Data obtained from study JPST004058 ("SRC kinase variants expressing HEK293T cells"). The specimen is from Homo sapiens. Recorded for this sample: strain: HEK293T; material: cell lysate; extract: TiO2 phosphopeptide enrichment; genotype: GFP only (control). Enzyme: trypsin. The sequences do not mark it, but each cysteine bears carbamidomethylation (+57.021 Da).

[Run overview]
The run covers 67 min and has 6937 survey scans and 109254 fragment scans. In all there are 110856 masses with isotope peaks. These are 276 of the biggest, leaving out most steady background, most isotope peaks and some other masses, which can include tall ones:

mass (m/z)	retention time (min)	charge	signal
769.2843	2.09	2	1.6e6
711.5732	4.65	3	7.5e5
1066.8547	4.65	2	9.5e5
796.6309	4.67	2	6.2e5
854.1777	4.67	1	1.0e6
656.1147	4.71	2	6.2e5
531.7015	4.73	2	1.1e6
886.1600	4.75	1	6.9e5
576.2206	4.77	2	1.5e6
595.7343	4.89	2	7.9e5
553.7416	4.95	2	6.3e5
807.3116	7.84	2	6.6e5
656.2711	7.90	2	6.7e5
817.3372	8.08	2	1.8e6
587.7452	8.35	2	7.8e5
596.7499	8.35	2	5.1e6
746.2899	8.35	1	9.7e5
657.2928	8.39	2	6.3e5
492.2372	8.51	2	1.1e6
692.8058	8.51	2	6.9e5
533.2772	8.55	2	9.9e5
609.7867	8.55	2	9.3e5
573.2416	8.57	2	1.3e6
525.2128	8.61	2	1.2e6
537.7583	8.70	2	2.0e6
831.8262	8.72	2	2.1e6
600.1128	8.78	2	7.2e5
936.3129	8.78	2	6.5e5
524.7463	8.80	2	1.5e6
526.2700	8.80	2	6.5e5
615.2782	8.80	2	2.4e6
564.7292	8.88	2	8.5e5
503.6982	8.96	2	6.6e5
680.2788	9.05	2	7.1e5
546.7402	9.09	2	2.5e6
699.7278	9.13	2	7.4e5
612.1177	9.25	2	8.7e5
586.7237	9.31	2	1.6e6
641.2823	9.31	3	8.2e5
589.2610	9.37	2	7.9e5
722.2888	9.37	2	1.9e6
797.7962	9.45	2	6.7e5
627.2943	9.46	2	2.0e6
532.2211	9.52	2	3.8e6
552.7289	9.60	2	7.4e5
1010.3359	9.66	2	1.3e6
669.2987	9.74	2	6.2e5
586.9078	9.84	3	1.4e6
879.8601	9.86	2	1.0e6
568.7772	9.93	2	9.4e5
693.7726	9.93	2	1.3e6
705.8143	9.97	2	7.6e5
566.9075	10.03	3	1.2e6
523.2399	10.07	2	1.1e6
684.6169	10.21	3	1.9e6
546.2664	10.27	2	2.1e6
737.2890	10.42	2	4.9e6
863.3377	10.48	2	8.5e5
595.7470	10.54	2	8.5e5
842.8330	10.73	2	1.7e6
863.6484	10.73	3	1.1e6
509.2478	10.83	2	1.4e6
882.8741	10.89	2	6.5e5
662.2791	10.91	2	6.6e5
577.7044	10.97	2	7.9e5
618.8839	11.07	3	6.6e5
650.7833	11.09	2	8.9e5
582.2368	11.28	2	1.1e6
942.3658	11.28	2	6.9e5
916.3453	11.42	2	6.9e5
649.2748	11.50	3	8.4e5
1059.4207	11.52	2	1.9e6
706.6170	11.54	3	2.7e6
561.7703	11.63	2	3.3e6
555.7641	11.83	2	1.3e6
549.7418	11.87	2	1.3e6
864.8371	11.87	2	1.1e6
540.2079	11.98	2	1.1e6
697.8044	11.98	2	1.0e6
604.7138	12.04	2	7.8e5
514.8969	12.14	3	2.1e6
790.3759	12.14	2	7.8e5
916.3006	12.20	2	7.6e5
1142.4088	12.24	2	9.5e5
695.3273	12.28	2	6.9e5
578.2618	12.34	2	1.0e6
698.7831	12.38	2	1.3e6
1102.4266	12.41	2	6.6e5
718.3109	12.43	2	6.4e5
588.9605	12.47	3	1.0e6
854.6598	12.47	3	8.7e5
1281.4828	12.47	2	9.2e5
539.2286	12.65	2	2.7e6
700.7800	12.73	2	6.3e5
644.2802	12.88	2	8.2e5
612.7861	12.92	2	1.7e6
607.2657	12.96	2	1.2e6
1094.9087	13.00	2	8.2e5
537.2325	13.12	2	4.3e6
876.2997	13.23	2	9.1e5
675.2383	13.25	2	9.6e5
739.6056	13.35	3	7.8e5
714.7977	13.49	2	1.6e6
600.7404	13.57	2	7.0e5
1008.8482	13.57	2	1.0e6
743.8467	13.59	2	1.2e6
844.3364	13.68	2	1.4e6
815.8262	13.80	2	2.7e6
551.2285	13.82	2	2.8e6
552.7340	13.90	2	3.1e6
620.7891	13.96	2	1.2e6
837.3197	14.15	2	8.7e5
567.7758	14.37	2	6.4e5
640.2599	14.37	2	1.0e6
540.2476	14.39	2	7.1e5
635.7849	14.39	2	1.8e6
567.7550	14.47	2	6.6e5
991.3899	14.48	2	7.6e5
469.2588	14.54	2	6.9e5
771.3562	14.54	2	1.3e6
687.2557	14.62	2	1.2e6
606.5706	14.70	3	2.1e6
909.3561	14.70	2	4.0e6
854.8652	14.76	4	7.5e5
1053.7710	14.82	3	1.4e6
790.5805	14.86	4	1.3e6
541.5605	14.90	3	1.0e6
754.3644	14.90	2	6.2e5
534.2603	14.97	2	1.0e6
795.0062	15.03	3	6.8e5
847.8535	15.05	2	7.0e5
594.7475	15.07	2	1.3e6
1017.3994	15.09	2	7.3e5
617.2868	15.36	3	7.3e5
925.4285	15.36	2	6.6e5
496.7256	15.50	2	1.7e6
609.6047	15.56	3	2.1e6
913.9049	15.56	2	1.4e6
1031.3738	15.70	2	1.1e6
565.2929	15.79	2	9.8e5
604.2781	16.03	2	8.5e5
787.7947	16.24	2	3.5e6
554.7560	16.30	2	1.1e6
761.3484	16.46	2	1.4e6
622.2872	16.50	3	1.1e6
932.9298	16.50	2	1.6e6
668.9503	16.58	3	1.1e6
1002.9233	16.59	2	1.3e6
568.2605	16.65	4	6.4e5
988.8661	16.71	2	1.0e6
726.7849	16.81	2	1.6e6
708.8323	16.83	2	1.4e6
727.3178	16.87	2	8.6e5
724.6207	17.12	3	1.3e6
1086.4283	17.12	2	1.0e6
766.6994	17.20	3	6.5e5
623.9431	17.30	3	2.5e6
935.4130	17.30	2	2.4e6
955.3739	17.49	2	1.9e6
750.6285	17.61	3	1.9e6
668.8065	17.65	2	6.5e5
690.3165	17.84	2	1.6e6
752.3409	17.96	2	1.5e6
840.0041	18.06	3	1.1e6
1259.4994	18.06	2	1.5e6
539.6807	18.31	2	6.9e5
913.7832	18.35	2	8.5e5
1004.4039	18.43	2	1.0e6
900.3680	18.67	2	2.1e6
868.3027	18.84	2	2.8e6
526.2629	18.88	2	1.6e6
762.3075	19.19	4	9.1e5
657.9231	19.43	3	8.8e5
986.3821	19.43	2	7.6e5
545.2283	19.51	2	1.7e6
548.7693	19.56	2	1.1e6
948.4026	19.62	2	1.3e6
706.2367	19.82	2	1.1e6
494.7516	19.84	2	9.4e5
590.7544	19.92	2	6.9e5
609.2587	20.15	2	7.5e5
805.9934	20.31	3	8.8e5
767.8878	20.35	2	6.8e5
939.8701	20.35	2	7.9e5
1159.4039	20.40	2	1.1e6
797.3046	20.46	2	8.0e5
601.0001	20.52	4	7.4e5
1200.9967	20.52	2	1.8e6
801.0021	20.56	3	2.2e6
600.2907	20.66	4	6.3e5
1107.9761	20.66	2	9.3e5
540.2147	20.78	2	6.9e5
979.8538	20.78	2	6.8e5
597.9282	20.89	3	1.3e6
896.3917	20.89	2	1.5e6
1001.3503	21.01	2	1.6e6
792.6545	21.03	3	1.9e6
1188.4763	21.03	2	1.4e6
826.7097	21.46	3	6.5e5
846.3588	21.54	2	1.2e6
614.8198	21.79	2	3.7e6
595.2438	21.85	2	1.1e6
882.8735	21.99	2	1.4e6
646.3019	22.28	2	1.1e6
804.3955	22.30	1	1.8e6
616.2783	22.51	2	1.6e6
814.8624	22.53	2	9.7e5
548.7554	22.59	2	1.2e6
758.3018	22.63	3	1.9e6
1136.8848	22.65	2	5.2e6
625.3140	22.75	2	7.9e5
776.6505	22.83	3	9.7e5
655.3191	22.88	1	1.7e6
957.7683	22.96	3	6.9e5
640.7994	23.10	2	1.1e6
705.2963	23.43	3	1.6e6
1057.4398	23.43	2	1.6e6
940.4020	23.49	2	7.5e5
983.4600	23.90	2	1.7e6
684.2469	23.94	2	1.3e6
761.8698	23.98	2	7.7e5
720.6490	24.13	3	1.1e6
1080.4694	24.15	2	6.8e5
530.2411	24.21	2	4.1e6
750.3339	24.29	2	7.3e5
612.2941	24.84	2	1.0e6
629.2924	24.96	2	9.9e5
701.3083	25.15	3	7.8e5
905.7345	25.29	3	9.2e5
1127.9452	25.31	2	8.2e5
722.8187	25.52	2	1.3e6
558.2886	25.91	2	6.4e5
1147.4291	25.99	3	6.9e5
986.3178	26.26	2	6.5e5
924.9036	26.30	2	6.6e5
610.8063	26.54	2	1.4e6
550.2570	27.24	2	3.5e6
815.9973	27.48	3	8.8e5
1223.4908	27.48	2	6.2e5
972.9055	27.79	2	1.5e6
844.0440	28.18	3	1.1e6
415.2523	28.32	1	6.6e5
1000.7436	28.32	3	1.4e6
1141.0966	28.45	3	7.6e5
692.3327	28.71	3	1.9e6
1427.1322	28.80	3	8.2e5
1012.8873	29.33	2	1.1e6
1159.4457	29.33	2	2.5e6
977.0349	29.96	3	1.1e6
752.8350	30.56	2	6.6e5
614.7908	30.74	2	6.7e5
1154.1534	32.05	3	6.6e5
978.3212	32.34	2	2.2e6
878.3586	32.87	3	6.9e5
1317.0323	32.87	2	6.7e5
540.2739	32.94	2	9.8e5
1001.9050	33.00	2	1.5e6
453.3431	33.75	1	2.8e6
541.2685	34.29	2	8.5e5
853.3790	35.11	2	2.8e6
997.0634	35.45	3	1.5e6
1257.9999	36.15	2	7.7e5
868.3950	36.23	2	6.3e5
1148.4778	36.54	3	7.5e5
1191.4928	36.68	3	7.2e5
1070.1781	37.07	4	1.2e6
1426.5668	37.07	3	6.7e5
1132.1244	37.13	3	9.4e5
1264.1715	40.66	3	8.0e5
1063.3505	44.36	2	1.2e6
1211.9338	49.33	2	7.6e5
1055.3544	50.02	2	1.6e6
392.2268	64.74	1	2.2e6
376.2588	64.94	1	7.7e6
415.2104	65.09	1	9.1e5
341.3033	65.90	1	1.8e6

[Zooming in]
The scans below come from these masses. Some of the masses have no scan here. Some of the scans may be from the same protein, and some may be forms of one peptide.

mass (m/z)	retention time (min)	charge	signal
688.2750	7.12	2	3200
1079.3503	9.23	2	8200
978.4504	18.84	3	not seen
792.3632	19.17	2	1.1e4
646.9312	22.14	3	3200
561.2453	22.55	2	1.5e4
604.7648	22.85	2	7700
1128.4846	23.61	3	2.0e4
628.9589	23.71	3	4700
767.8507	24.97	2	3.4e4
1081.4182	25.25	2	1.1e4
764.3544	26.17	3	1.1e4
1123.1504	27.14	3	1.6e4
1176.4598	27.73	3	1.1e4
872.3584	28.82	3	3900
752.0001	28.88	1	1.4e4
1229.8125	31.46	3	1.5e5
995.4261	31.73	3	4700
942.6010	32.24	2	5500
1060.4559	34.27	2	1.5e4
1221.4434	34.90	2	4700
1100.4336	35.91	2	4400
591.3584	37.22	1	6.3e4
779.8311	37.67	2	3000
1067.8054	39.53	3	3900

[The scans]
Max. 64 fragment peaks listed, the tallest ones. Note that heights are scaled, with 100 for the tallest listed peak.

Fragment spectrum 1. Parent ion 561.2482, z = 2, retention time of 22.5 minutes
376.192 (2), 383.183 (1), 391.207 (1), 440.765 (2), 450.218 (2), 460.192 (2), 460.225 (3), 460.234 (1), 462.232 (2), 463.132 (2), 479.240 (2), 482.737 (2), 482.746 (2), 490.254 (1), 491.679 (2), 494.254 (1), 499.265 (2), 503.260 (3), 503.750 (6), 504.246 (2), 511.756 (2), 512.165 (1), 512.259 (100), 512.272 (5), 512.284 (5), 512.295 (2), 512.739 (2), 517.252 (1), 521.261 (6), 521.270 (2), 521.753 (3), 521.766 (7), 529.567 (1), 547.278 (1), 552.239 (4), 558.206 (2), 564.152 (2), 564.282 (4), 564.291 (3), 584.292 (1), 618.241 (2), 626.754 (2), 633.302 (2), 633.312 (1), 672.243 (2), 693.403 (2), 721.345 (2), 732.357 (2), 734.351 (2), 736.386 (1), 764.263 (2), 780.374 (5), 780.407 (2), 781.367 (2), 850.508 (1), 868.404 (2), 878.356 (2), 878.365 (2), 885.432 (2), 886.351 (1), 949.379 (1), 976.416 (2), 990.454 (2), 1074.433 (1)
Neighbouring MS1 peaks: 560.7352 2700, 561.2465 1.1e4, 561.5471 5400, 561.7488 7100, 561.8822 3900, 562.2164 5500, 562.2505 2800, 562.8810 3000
Best candidate: SRFS[Phospho]GGFGAR
Est. probability: 0.85
Close rivals: something else, probability 0.15
Source protein: ATP-dependent RNA helicase DDX3X (DDX3X, O00571)
Interpreted peaks:
391.207 → b3
460.234 → b4-98
512.259 → prec-98^2
517.252 → b5-98
552.239 → prec-18^2
558.206 → b4
564.291 → y6
633.312 → y7-98
672.243 → b6
721.345 → b7-98
780.374 → y8-98
878.356 → y8

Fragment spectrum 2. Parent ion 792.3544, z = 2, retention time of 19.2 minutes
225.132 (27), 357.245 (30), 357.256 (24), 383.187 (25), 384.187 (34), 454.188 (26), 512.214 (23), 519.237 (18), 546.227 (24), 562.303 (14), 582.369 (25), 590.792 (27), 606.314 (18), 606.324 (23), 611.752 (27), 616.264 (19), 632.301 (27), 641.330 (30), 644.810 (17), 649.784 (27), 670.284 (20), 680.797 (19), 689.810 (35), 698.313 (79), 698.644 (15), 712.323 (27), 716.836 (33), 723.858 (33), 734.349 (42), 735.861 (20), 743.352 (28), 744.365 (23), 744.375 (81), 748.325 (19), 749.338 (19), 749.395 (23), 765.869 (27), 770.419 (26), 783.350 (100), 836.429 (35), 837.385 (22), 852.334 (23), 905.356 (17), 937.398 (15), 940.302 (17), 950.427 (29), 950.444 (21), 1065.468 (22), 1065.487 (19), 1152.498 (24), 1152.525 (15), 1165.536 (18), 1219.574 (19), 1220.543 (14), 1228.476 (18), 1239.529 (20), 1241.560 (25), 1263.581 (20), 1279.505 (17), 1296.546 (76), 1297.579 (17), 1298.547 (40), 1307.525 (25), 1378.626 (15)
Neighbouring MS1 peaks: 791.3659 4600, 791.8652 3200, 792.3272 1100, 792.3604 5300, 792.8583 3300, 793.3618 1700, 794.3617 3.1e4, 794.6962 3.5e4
Best candidate: STVGSSDNSS[Phospho]PQPLK
Est. probability: 0.90
Close rivals: STVGSSDNS[Phospho]SPQPLK, probability 0.10
Source protein: Doublecortin domain-containing protein 2 (DCDC2, Q9UHG0)
Interpreted peaks (top candidate):
357.245 → y3
519.237 → b6
582.369 → y5
611.752 → y11-17^2
616.264 → b7-18
689.810 → y13-17^2
698.313 → y13^2
743.352 → prec-98^2
748.325 → b8
783.350 → prec-18^2
950.427 → y8
1065.468 → y9
1152.498 → y10
1239.529 → y11
1279.505 → y12-17
1296.546 → y12

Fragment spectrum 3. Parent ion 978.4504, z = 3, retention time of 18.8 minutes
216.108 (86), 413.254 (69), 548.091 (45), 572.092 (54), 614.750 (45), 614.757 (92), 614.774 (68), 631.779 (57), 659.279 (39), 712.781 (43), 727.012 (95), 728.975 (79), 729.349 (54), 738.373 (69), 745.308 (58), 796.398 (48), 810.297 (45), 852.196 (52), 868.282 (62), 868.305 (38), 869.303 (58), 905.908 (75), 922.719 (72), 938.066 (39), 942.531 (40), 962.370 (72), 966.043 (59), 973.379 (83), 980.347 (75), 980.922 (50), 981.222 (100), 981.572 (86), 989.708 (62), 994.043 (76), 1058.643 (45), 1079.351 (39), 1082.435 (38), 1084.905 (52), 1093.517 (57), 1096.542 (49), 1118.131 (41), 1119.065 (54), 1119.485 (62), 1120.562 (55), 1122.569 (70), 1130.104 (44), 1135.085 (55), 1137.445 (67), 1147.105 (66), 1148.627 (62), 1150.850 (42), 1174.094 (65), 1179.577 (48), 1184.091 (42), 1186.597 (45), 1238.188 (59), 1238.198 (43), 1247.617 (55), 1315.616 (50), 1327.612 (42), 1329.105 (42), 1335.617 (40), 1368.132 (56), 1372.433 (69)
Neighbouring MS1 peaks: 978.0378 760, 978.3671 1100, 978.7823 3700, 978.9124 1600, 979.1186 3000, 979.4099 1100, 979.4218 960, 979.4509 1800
Best candidate: unknown

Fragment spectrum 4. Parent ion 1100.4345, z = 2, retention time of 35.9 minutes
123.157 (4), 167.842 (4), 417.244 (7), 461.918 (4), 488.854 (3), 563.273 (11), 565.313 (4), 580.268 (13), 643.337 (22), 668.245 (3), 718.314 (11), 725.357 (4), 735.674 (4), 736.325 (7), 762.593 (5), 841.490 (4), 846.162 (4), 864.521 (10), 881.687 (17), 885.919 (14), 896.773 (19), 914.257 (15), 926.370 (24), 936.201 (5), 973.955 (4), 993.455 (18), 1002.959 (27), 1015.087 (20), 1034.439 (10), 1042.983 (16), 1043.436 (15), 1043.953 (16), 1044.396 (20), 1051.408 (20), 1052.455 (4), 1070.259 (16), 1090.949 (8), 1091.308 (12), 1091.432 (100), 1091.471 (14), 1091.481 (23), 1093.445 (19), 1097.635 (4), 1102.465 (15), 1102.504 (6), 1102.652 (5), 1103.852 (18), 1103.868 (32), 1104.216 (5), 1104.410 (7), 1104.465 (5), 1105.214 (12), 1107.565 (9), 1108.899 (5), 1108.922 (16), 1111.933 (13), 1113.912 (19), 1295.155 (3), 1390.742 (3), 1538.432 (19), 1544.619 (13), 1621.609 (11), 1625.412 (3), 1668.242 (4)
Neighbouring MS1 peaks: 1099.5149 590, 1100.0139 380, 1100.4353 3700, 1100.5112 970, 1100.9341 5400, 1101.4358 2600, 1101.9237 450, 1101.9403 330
Best candidate: EAEHLSS[Phospho]PWGESS[Phospho]PEELR
Est. probability: 0.25
Close rivals: EAEHLS[Phospho]SPWGESS[Phospho]PEELR, probability 0.20; EAEHLSSPWGES[Phospho]S[Phospho]PEELR, probability 0.10; something else, probability 0.45
Source protein: GATOR2 complex protein WDR59 (WDR59, Q6PJI9), if the peptide is right
Interpreted peaks (top candidate):
417.244 → y3
580.268 → b5
643.337 → y5
736.325 → b7-98
1091.432 → prec-18^2

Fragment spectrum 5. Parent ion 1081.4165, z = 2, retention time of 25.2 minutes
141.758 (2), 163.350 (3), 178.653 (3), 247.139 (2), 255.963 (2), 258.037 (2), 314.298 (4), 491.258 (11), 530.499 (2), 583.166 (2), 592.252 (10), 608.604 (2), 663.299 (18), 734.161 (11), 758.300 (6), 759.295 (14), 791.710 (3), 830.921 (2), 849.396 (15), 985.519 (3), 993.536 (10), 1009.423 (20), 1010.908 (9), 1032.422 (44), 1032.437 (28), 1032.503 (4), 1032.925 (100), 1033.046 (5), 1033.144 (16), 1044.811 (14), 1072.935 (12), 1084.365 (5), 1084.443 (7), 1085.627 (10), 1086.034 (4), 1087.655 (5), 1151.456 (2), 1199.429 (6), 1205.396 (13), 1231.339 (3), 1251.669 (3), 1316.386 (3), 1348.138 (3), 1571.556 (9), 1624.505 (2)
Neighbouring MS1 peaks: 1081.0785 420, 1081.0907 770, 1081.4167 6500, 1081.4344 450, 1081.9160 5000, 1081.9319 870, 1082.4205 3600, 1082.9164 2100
Best candidate: KSDSSSASVCS[Phospho]IDS[Phospho]TDDLK
Est. probability: 0.60
Close rivals: KSDSSSASVCS[Phospho]IDST[Phospho]DDLK, probability 0.25; something else, probability 0.15
Source protein: PWWP domain-containing protein 2A (PWWP2A, Q96N64)
Interpreted peaks (top candidate):
592.252 → b6
663.299 → b7
758.300 → y6
849.396 → b9
1009.423 → b10
1032.422 → prec-98^2
1032.925 → prec-98^2 M+1
1571.556 → b14

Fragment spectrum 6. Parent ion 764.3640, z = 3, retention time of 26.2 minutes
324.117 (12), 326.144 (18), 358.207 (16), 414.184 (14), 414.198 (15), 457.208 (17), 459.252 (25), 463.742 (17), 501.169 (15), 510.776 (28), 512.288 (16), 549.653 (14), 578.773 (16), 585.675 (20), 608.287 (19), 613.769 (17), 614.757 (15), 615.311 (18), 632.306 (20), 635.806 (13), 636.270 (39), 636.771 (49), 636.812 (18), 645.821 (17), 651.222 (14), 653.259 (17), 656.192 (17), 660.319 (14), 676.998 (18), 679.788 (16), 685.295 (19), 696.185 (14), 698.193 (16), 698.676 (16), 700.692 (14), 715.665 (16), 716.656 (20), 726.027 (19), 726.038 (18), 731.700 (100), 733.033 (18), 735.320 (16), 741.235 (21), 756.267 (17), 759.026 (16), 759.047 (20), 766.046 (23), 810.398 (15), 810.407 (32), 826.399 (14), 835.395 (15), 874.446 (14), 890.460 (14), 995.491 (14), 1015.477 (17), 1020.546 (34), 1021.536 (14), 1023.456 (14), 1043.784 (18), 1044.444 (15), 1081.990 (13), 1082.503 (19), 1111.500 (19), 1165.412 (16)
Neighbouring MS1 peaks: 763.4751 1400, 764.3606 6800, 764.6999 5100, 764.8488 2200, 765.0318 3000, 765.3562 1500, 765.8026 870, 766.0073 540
Best candidate: KSES[Phospho]PFRETEPLVSPHQDK
Est. probability: 0.75
Close rivals: KS[Phospho]ESPFRETEPLVSPHQDK, probability 0.15
Source protein: Histone-lysine N-methyltransferase SETD2 (SETD2, Q9BYW2)
Interpreted peaks (top candidate):
414.198 → b4-98
510.776 → y9^2
635.806 → b11-98^2
636.270 → b10^2
636.771 → b10^2 M+1
731.700 → prec-98^3
810.407 → y7
890.460 → y15^2
1015.477 → b17^2
1020.546 → y9
1081.990 → y18^2

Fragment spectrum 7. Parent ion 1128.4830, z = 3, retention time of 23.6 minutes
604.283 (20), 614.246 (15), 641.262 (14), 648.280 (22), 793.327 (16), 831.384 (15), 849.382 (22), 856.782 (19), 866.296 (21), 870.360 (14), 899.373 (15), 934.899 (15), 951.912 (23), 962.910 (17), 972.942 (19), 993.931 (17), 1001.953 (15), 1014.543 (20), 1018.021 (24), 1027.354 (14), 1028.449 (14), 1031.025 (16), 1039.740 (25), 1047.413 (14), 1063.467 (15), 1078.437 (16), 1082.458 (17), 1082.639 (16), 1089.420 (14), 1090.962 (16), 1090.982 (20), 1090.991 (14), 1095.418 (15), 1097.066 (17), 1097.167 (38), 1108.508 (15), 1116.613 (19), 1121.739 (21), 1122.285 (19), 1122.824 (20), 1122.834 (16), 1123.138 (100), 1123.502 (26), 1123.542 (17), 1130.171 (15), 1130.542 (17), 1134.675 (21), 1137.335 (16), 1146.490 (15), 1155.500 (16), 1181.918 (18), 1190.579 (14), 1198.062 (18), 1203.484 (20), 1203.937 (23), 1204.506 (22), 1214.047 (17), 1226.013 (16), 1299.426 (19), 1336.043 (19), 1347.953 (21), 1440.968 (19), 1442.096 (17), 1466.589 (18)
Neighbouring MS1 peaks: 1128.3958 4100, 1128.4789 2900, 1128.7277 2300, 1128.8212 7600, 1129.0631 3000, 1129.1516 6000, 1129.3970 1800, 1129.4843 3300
Best candidate: REESPM[Oxidation]DVDQPS[Phospho]PSAQDTQSIASDGTPQGEK
Est. probability: 0.20
Close rivals: REESPM[Oxidation]DVDQPSPSAQDTQS[Phospho]IASDGTPQGEK, probability 0.15; REESPM[Oxidation]DVDQPSPSAQDTQSIAS[Phospho]DGTPQGEK, probability 0.15; REESPM[Oxidation]DVDQPSPS[Phospho]AQDTQSIASDGTPQGEK, probability 0.05; something else, probability 0.45
Source protein: E3 ubiquitin-protein ligase HUWE1 (HUWE1, Q7Z6Z7), if the peptide is right
Interpreted peaks (top candidate):
831.384 → y8
1082.458 → y21-17^2
1089.420 → b19-17^2
1090.962 → y21^2
1122.824 → prec-17^3
1146.490 → y22-17^2
1203.484 → b10

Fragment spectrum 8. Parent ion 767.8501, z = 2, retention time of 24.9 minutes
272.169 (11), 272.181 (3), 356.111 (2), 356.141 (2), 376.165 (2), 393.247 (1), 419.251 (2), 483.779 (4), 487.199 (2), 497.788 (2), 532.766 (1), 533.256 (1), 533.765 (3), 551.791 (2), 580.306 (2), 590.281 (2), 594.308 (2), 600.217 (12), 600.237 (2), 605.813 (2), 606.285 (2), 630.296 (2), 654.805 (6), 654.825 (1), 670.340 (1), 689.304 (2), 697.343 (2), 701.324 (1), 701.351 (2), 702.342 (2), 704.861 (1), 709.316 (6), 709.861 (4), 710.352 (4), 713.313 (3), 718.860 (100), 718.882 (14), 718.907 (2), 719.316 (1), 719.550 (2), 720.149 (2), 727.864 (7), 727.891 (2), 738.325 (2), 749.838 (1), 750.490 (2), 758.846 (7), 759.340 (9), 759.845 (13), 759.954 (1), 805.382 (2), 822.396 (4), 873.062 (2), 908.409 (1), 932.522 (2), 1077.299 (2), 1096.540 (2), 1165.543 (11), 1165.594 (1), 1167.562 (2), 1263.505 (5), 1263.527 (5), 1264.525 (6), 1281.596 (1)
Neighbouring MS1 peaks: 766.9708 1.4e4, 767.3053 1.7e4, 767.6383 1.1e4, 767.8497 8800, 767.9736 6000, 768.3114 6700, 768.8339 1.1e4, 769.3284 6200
Best candidate: no confident match

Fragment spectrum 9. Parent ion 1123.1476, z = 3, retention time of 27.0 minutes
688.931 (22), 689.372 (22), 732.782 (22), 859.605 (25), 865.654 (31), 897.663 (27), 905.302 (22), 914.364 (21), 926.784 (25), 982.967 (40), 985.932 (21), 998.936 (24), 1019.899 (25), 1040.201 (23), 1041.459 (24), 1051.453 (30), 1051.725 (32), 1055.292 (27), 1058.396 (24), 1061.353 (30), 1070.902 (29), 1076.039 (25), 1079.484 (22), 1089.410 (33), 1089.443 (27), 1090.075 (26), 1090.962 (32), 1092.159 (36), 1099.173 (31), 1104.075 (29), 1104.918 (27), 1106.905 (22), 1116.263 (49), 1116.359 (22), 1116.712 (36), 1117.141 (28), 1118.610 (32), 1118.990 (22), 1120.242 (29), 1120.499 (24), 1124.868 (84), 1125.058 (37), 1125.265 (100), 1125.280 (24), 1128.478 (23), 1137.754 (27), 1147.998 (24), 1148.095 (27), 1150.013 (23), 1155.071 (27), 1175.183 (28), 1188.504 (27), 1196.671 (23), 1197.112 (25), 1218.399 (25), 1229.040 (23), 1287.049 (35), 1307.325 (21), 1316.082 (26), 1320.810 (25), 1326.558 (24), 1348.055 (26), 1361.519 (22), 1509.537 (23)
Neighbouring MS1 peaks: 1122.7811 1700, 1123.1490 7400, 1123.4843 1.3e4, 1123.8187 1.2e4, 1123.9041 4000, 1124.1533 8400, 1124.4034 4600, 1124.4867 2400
Best candidate: REESPMDVDQPSPSAQDTQSIAS[Phospho]DGTPQGEK
Est. probability: 0.25
Close rivals: REESPMDVDQPSPSAQDTQSIASDGT[Phospho]PQGEK, probability 0.25; something else, probability 0.50
Source protein: E3 ubiquitin-protein ligase HUWE1 (HUWE1, Q7Z6Z7), if the peptide is right
Interpreted peaks (top candidate):
985.932 → b18^2
998.936 → y19^2
1041.459 → b19-17^2
1090.962 → y21^2
1117.141 → prec-18^3
1150.013 → b21^2
1326.558 → b24^2

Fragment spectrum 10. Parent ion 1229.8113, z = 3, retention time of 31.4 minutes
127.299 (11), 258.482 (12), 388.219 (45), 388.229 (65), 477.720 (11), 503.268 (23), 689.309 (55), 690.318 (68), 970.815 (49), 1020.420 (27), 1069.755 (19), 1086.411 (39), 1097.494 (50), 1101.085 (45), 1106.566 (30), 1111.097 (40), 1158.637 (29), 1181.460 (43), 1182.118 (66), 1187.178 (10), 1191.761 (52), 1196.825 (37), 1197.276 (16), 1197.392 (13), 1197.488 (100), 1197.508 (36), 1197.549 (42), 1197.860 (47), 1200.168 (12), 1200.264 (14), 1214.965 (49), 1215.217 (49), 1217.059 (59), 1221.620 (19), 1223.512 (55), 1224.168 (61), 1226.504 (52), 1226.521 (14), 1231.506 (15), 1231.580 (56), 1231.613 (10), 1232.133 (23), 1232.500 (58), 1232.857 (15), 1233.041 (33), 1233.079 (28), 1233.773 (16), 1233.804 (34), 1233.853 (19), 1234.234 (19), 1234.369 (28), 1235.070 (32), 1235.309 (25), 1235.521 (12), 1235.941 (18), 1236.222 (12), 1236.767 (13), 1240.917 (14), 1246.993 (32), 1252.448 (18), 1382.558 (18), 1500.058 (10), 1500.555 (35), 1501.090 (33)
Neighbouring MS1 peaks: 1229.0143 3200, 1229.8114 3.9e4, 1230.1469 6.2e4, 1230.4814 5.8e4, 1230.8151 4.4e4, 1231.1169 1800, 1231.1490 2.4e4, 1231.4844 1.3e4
Best candidate: T[Phospho]RDDGDEEGLLTHS[Phospho]EEELEHSQDTDADDGALQ
Est. probability: 0.30
Close rivals: T[Phospho]RDDGDEEGLLTHSEEELEHS[Phospho]QDTDADDGALQ, probability 0.15; something else, probability 0.55
Source protein: RNA-binding protein Raly (RALY, Q9UKM9), if the peptide is right
Interpreted peaks (top candidate):
388.219 → y4
689.309 → y7
1020.420 → y10
1235.521 → y12
1382.558 → b12
1500.058 → b25^2
1500.555 → b25^2 M+1

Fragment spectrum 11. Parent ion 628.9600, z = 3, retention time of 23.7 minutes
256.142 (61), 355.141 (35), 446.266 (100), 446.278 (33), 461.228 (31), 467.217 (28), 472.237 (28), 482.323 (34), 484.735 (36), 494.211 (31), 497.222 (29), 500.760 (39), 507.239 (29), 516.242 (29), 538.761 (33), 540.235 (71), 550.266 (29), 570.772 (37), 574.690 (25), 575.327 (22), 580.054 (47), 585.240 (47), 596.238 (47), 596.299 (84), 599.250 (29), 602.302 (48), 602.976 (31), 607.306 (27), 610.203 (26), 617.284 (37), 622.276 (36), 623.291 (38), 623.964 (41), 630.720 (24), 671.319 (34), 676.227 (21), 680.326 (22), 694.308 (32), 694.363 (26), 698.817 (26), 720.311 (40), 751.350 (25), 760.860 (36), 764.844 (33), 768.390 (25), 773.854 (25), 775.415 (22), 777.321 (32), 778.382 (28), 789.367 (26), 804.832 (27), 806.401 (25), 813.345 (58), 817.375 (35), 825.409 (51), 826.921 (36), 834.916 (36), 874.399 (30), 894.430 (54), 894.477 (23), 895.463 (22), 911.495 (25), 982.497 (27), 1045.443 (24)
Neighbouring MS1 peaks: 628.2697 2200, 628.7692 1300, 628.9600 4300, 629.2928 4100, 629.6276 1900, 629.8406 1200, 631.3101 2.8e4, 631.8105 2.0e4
Best candidate: HNNQQALS[Phospho]HSIEEGLK
Est. probability: 0.80
Close rivals: HNNQQALSHS[Phospho]IEEGLK, probability 0.20
Source protein: E3 ubiquitin-protein ligase RING2 (RNF2, Q99496)
Interpreted peaks (top candidate):
446.266 → y4
494.211 → b4
540.235 → y9^2
550.266 → b10-98^2
596.299 → prec-98^3
599.250 → b10^2
622.276 → b5
623.291 → prec-17^3
671.319 → b12-98^2
720.311 → b12^2
751.350 → y13-18^2
768.390 → y14-98^2
775.415 → y7
789.367 → b7-17
804.832 → b14-17^2
806.401 → b7
813.345 → b14^2
817.375 → y14^2
825.409 → y15-98^2
874.399 → y15^2
894.477 → y8-18
895.463 → y8-17

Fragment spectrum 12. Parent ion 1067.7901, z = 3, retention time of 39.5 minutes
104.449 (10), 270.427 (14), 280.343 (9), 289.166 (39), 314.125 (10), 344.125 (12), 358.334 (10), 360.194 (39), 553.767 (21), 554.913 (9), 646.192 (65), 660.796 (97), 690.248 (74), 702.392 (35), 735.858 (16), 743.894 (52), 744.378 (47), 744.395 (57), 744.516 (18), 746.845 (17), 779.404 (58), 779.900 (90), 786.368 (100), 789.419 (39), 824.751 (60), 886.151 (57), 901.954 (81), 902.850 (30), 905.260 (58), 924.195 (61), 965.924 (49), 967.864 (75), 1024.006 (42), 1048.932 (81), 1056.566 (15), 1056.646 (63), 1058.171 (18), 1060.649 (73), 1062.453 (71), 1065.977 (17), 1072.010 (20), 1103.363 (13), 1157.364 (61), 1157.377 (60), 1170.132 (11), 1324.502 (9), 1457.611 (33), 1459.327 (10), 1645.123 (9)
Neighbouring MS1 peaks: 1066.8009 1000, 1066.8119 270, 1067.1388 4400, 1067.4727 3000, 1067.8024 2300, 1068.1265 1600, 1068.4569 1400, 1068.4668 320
Best candidate: S[Phospho]GEDESQEDVLMDEAPSNLSQASTLQANR
Est. probability: 0.30
Close rivals: SGEDES[Phospho]QEDVLMDEAPSNLSQASTLQANR, probability 0.25; something else, probability 0.45
Source protein: E3 ubiquitin-protein ligase HUWE1 (HUWE1, Q7Z6Z7), if the peptide is right
Interpreted peaks (top candidate):
289.166 → y2
360.194 → y3
702.392 → y6
743.894 → y14^2
744.395 → y14^2 M+1
779.404 → y15^2
779.900 → y15^2 M+1
789.419 → y7

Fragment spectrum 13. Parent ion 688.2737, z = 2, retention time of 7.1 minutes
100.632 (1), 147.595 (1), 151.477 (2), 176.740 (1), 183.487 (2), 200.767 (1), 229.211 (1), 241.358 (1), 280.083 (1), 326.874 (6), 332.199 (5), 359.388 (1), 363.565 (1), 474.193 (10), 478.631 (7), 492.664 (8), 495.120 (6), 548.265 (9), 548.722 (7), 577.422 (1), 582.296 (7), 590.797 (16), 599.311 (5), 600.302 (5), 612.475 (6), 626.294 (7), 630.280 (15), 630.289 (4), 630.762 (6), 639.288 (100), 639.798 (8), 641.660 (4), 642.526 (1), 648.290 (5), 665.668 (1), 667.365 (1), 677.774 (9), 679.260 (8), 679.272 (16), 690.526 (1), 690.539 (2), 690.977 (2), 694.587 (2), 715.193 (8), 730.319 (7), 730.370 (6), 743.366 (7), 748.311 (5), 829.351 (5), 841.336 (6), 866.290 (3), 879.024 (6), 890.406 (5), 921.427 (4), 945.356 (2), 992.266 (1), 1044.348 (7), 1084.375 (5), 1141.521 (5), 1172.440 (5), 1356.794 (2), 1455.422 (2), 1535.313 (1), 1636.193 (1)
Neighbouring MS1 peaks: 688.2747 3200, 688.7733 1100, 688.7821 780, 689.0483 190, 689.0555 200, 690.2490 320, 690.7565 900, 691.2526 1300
Best candidate: HRS[Phospho]SS[Phospho]LESQGK
Est. probability: 0.30
Close rivals: HRSS[Phospho]S[Phospho]LESQGK, probability 0.25; HRSS[Phospho]SLES[Phospho]QGK, probability 0.10; HRS[Phospho]SSLES[Phospho]QGK, probability 0.10; something else, probability 0.25
Source protein: FERM domain-containing protein 4A (FRMD4A, Q9P2Q2), if the peptide is right
Interpreted peaks (top candidate):
332.199 → y3
548.265 → y5
639.288 → prec-98^2
679.272 → prec-18^2
715.193 → b5
730.370 → y7-98
1044.348 → b8

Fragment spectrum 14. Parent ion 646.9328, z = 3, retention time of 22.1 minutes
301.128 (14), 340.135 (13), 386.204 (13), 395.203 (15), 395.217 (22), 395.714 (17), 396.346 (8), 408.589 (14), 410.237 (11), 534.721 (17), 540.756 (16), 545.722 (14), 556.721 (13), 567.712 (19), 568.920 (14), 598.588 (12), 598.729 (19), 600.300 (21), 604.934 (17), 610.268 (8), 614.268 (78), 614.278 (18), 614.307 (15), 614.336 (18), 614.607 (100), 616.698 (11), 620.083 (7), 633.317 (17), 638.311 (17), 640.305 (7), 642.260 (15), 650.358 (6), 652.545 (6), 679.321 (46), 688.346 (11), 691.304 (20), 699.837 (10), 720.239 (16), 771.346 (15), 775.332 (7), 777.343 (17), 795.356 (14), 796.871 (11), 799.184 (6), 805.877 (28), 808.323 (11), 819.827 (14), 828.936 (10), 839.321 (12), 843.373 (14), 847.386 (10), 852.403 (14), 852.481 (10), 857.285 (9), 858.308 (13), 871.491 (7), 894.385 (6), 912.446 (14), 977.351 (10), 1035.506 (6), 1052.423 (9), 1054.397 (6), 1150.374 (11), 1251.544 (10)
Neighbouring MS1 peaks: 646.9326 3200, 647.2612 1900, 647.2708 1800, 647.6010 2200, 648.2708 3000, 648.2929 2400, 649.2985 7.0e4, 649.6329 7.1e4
Best candidate: HYS[Phospho]DHWEDERLESR
Est. probability: 0.90
Source protein: Histone-lysine N-methyltransferase SETD2 (SETD2, Q9BYW2)
Interpreted peaks:
301.128 → b2
386.204 → y6-18^2
395.217 → y6^2
614.268 → prec-98^3
808.323 → b6-98
819.827 → y12^2
839.321 → b12^2
1150.374 → b8

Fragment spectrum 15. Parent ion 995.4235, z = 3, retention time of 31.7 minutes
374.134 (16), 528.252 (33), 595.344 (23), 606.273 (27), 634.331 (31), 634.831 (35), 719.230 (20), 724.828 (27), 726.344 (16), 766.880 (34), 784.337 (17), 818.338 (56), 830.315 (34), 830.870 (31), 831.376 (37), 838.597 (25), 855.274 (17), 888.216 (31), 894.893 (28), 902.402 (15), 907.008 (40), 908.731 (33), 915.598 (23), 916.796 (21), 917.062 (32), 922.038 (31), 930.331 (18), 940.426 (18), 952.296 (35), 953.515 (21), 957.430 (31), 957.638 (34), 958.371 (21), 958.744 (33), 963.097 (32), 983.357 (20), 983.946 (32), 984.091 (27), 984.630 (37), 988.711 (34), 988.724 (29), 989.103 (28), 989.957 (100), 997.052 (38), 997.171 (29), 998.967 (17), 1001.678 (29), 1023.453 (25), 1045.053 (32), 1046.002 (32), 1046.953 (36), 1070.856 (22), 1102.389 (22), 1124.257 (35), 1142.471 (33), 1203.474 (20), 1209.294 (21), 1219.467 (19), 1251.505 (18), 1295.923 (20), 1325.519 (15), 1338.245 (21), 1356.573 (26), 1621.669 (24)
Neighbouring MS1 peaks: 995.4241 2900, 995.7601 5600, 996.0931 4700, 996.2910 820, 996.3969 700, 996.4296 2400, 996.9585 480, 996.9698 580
Best candidate: WEETRT[Phospho]PESQPDT[Phospho]PPGTPLVSQDEK
Est. probability: 0.15
Close rivals: WEETRT[Phospho]PESQPDTPPGT[Phospho]PLVSQDEK, probability 0.10; WEETRTPES[Phospho]QPDT[Phospho]PPGTPLVSQDEK, probability 0.10; WEETRTPES[Phospho]QPDTPPGT[Phospho]PLVSQDEK, probability 0.05; something else, probability 0.60
Source protein: Bifunctional polynucleotide phosphatase/kinase (PNKP, Q96T60), if the peptide is right
Interpreted peaks (top candidate):
606.273 → y5
634.331 → y12^2
634.831 → y12^2 M+1
724.828 → y13^2
830.870 → y15^2
831.376 → y15^2 M+1
894.893 → y16^2

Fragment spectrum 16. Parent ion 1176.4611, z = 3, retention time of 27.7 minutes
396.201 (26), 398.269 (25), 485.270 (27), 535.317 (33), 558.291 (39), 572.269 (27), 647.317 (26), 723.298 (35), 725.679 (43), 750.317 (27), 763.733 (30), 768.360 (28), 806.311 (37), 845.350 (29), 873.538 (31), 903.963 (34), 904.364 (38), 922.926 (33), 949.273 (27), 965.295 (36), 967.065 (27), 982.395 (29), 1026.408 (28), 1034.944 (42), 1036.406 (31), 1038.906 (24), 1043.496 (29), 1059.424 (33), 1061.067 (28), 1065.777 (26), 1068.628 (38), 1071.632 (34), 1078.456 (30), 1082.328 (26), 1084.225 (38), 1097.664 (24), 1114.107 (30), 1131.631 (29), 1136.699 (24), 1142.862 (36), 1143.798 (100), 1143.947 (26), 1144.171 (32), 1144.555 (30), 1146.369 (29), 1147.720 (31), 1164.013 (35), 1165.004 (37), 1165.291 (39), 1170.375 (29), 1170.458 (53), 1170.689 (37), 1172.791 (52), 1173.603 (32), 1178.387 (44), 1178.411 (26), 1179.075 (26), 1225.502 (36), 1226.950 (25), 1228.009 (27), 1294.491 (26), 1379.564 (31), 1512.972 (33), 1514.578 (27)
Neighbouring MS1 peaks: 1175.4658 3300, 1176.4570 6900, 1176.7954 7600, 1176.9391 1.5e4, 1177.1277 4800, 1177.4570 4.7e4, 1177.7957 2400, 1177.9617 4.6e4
Best candidate: REESPMDVDQPS[Phospho]PSAQDTQS[Phospho]IAS[Phospho]DGTPQGEK
Est. probability: 0.15
Close rivals: REESPMDVDQPS[Phospho]PSAQDTQSIAS[Phospho]DGT[Phospho]PQGEK, probability 0.10; REESPMDVDQPS[Phospho]PSAQDTQS[Phospho]IASDGT[Phospho]PQGEK, probability 0.10; REESPMDVDQPS[Phospho]PSAQDT[Phospho]QSIAS[Phospho]DGTPQGEK, probability 0.05; something else, probability 0.60
Source protein: E3 ubiquitin-protein ligase HUWE1 (HUWE1, Q7Z6Z7), if the peptide is right
Interpreted peaks (top candidate):
558.291 → y5
845.350 → b7
1038.906 → y19^2
1059.424 → b9
1143.798 → prec-98^3
1170.458 → prec-18^3
1379.564 → y13-98

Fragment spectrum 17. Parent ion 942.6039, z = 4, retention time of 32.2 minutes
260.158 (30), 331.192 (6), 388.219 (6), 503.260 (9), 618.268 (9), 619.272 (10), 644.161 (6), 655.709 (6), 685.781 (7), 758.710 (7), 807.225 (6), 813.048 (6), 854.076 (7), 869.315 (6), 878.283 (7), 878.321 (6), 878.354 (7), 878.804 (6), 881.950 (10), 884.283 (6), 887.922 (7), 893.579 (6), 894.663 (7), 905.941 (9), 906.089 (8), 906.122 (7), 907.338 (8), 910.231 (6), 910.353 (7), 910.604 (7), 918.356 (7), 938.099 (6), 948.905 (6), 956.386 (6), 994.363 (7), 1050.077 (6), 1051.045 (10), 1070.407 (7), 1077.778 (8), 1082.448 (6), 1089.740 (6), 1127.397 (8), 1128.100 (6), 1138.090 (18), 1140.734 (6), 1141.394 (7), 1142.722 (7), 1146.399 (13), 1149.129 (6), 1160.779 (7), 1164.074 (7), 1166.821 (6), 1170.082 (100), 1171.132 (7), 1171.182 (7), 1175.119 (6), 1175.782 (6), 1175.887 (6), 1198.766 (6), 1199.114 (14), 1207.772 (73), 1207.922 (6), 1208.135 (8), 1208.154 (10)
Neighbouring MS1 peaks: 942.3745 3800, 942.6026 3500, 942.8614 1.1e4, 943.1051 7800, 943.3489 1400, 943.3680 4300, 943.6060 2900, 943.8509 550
Best candidate: not identified

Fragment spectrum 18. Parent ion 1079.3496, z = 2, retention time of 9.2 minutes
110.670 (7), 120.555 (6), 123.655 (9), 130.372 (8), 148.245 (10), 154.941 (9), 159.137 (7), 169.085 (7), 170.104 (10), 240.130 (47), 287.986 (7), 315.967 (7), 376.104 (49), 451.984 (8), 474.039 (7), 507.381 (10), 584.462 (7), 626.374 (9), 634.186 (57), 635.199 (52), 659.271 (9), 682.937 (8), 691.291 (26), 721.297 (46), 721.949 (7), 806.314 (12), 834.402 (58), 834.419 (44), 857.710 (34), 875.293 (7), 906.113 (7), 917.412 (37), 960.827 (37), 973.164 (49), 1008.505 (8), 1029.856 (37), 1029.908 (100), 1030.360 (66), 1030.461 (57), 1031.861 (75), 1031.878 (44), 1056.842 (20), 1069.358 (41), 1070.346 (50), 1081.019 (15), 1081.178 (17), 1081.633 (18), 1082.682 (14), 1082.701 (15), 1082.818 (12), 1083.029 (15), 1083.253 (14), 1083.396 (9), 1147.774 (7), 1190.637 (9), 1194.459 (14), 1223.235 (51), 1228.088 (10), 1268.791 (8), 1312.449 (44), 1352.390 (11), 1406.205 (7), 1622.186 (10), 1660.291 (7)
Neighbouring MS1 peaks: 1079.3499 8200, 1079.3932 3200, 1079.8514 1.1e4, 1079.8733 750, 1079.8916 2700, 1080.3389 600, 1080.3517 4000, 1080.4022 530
Best candidate: S[Phospho]AHEEEEDDDDDDQGEDK
Est. probability: 0.60
Close rivals: something else, probability 0.40
Source protein: Protein FAM171A1 (FAM171A1, Q5VUB5), if the peptide is right
Interpreted peaks:
376.104 → b3
634.186 → b5
691.291 → y6
806.314 → y7
1030.360 → prec-98^2
1070.346 → prec-18^2
1352.390 → b11

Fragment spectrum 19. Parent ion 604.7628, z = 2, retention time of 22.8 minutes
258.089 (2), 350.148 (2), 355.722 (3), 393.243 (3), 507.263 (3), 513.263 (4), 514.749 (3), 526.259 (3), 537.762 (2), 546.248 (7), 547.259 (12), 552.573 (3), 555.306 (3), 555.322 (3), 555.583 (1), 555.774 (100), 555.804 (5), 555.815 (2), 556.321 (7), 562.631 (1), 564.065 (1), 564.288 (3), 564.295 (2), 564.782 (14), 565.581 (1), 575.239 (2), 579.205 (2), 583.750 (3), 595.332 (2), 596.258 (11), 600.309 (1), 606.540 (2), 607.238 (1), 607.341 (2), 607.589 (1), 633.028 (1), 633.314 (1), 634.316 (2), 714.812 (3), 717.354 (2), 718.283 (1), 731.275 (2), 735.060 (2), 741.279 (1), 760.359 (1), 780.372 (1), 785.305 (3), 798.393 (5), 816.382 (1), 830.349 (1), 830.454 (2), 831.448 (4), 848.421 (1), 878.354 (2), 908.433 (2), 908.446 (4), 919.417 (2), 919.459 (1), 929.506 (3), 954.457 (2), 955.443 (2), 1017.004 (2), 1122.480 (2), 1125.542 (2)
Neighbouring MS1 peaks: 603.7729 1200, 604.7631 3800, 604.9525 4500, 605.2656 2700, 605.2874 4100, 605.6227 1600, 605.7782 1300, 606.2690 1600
Best candidate: SSRFS[Phospho]GGFGAR
Est. probability: 0.60
Close rivals: S[Phospho]SRFSGGFGAR, probability 0.15; SS[Phospho]RFSGGFGAR, probability 0.10
Source protein: ATP-dependent RNA helicase DDX3X (DDX3X, O00571)
Interpreted peaks (top candidate):
507.263 → y5
547.259 → b5-98
555.774 → prec-98^2
564.288 → y6
596.258 → prec-17^2
633.314 → y7-98
731.275 → y7
741.279 → b7-18
780.372 → y8-98
878.354 → y8

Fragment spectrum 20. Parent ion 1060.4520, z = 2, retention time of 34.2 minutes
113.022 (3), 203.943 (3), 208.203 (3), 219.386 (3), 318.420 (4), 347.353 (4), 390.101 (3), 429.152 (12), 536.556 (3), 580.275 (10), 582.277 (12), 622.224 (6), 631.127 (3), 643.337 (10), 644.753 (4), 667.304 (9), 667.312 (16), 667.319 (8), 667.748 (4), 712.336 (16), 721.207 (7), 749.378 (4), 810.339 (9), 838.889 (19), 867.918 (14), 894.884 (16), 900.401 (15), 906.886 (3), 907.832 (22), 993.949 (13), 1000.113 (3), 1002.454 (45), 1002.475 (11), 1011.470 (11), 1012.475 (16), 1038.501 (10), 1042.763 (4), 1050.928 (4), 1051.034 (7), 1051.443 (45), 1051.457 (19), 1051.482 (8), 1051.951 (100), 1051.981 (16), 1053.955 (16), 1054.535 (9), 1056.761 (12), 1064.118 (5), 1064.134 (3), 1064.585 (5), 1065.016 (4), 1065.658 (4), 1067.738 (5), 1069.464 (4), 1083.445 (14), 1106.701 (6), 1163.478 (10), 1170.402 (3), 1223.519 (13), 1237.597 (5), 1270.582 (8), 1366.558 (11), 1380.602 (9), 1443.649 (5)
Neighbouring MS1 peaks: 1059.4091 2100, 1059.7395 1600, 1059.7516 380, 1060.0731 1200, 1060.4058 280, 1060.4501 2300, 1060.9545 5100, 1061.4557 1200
Best candidate: EAEHLSSPWGESS[Phospho]PEELR
Est. probability: 0.85
Close rivals: something else, probability 0.15
Source protein: GATOR2 complex protein WDR59 (WDR59, Q6PJI9)
Interpreted peaks:
580.275 → b5
643.337 → y5
667.304 → b6
810.339 → y6
907.832 → b16-18^2
1011.470 → prec-98^2
1051.443 → prec-18^2
1051.951 → prec-17^2
1083.445 → y9
1223.519 → b11
1366.558 → y11

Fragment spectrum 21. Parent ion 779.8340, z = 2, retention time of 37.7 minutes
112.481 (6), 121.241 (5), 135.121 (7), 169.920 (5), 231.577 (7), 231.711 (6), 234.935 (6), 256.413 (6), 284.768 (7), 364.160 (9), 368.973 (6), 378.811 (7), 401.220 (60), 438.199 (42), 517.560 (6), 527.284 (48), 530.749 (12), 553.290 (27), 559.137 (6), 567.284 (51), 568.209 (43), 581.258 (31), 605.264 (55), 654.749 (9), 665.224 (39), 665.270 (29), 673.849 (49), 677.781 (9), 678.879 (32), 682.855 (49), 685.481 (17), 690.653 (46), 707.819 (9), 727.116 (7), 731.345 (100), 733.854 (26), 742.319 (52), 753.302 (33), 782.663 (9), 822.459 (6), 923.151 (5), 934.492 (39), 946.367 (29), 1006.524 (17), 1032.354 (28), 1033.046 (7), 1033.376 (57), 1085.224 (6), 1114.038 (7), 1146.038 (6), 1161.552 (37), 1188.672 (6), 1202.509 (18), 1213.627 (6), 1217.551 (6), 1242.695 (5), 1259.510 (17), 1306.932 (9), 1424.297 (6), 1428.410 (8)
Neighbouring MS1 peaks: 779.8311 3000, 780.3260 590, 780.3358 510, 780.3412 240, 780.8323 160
Best candidate: GEIGGLS[Phospho]LSPS[Phospho]PER
Est. probability: 0.70
Close rivals: GEIGGLSLS[Phospho]PS[Phospho]PER, probability 0.20
Source protein: Scavenger receptor class F member 2 (SCARF2, Q96GP6)
Interpreted peaks (top candidate):
401.220 → y3
527.284 → b6
567.284 → y5-98
568.209 → y4
581.258 → y11-98^2
665.270 → y5
677.781 → y12-18^2
742.319 → y13-18^2
1161.552 → y11-98
1202.509 → y10
1259.510 → y11

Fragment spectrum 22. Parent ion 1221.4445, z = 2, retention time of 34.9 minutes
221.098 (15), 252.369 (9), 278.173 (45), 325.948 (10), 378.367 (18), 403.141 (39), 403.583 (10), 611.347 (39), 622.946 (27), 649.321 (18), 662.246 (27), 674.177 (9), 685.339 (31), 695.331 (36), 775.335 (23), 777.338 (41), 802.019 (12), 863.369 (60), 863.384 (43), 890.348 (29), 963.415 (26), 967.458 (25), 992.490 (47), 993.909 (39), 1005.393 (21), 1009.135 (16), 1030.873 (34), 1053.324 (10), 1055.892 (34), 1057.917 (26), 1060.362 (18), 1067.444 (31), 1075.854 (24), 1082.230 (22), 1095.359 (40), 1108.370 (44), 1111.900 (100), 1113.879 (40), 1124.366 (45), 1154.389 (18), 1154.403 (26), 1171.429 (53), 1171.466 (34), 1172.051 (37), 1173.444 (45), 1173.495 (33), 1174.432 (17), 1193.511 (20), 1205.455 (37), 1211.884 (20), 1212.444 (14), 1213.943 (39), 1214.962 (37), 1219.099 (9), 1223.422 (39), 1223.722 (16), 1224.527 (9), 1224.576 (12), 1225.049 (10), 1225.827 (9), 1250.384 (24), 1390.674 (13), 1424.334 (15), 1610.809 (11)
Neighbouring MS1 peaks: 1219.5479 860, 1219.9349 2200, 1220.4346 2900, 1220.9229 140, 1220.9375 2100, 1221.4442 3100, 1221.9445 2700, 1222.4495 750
Best candidate: GYYYDLDDSY[Phospho]DESDEEEVR
Est. probability: 0.70
Close rivals: GYYYDLDDS[Phospho]YDESDEEEVR, probability 0.15
Source protein: Genetic suppressor element 1 (GSE1, Q14687)
Interpreted peaks (top candidate):
662.246 → b5
775.335 → b6
863.369 → y7
890.348 → b7
1005.393 → b8
1212.444 → prec-18^2

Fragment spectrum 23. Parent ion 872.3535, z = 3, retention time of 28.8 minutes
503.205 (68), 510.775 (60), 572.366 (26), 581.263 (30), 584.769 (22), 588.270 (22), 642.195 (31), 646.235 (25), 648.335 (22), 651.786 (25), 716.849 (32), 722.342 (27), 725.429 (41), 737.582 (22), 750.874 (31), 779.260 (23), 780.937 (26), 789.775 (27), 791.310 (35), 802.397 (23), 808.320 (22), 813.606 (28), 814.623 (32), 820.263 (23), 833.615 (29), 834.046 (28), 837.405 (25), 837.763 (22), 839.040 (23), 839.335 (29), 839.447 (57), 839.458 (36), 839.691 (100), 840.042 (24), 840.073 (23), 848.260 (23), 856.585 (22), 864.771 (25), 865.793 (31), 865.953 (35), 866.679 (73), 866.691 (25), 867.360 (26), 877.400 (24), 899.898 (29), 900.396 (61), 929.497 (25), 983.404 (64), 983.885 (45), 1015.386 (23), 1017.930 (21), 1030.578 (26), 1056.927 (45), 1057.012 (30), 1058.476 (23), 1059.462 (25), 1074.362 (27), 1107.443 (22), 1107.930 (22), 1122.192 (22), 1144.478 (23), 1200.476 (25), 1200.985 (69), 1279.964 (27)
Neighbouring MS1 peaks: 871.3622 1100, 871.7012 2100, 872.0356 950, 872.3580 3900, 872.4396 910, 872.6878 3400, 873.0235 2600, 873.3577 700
Best candidate: SQDATFS[Phospho]PGS[Phospho]EQAEKS[Phospho]PGPIVSR
Est. probability: 0.50
Close rivals: something else, probability 0.50
Source protein: Zinc finger C3HC-type protein 1 (ZC3HC1, Q86WB0), if the peptide is right
Interpreted peaks:
503.205 → b5
510.775 → y9^2
725.429 → y7
839.691 → prec-98^3
866.679 → prec-17^3
899.898 → y16^2
900.396 → y16^2 M+1
983.404 → y17^2
1056.927 → y18^2
1058.476 → y19-98^2
1107.443 → y19^2
1200.476 → y21^2
1200.985 → y21^2 M+1

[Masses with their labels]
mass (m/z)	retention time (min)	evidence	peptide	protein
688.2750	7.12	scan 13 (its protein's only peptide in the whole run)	HRS[Phospho]SS[Phospho]LESQGK (only a guess)	FRMD4A, if the peptide is right (rests on one peptide)
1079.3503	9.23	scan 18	S[Phospho]AHEEEEDDDDDDQGEDK (uncertain)	FAM171A1, if the peptide is right
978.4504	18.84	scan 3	unknown	-
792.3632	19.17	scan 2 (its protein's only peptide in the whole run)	STVGSSDNSS[Phospho]PQPLK (site uncertain)	DCDC2 (rests on one peptide)
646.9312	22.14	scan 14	HYS[Phospho]DHWEDERLESR	SETD2
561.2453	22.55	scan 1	SRFS[Phospho]GGFGAR	DDX3X
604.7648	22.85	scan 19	SSRFS[Phospho]GGFGAR (site uncertain)	DDX3X
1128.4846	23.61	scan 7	REESPM[Oxidation]DVDQPS[Phospho]PSAQDTQSIASDGTPQGEK (only a guess)	HUWE1, if the peptide is right
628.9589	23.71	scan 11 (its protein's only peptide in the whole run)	HNNQQALS[Phospho]HSIEEGLK (site uncertain)	RNF2 (rests on one peptide)
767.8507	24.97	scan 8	unknown	-
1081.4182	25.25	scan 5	KSDSSSASVCS[Phospho]IDS[Phospho]TDDLK (site uncertain)	PWWP2A
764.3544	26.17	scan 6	KSES[Phospho]PFRETEPLVSPHQDK (site uncertain)	SETD2
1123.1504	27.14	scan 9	REESPMDVDQPSPSAQDTQSIAS[Phospho]DGTPQGEK (only a guess)	HUWE1, if the peptide is right
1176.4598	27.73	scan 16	REESPMDVDQPS[Phospho]PSAQDTQS[Phospho]IAS[Phospho]DGTPQGEK (only a guess)	HUWE1, if the peptide is right
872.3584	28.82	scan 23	SQDATFS[Phospho]PGS[Phospho]EQAEKS[Phospho]PGPIVSR (only a guess)	ZC3HC1, if the peptide is right
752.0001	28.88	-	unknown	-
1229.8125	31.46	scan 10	T[Phospho]RDDGDEEGLLTHS[Phospho]EEELEHSQDTDADDGALQ (only a guess)	RALY, if the peptide is right
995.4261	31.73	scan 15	WEETRT[Phospho]PESQPDT[Phospho]PPGTPLVSQDEK (only a guess)	PNKP, if the peptide is right
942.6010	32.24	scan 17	unknown	-
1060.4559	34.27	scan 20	EAEHLSSPWGESS[Phospho]PEELR	WDR59
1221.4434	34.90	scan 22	GYYYDLDDSY[Phospho]DESDEEEVR (site uncertain)	GSE1
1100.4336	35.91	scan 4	EAEHLSS[Phospho]PWGESS[Phospho]PEELR (only a guess)	WDR59, if the peptide is right
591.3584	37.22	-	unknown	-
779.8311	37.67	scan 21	GEIGGLS[Phospho]LSPS[Phospho]PER (site uncertain)	SCARF2
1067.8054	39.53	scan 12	S[Phospho]GEDESQEDVLMDEAPSNLSQASTLQANR (only a guess)	HUWE1, if the peptide is right

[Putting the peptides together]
- Scans 1 and 19: 2 peptides of ATP-dependent RNA helicase DDX3X (DDX3X, O00571). These scans cover residues 590-600 of its 662 residues.
- Scans 6 and 14: 2 peptides of Histone-lysine N-methyltransferase SETD2 (SETD2, Q9BYW2). These scans cover residues 741-759 and 1096-1109 of its 2564 residues.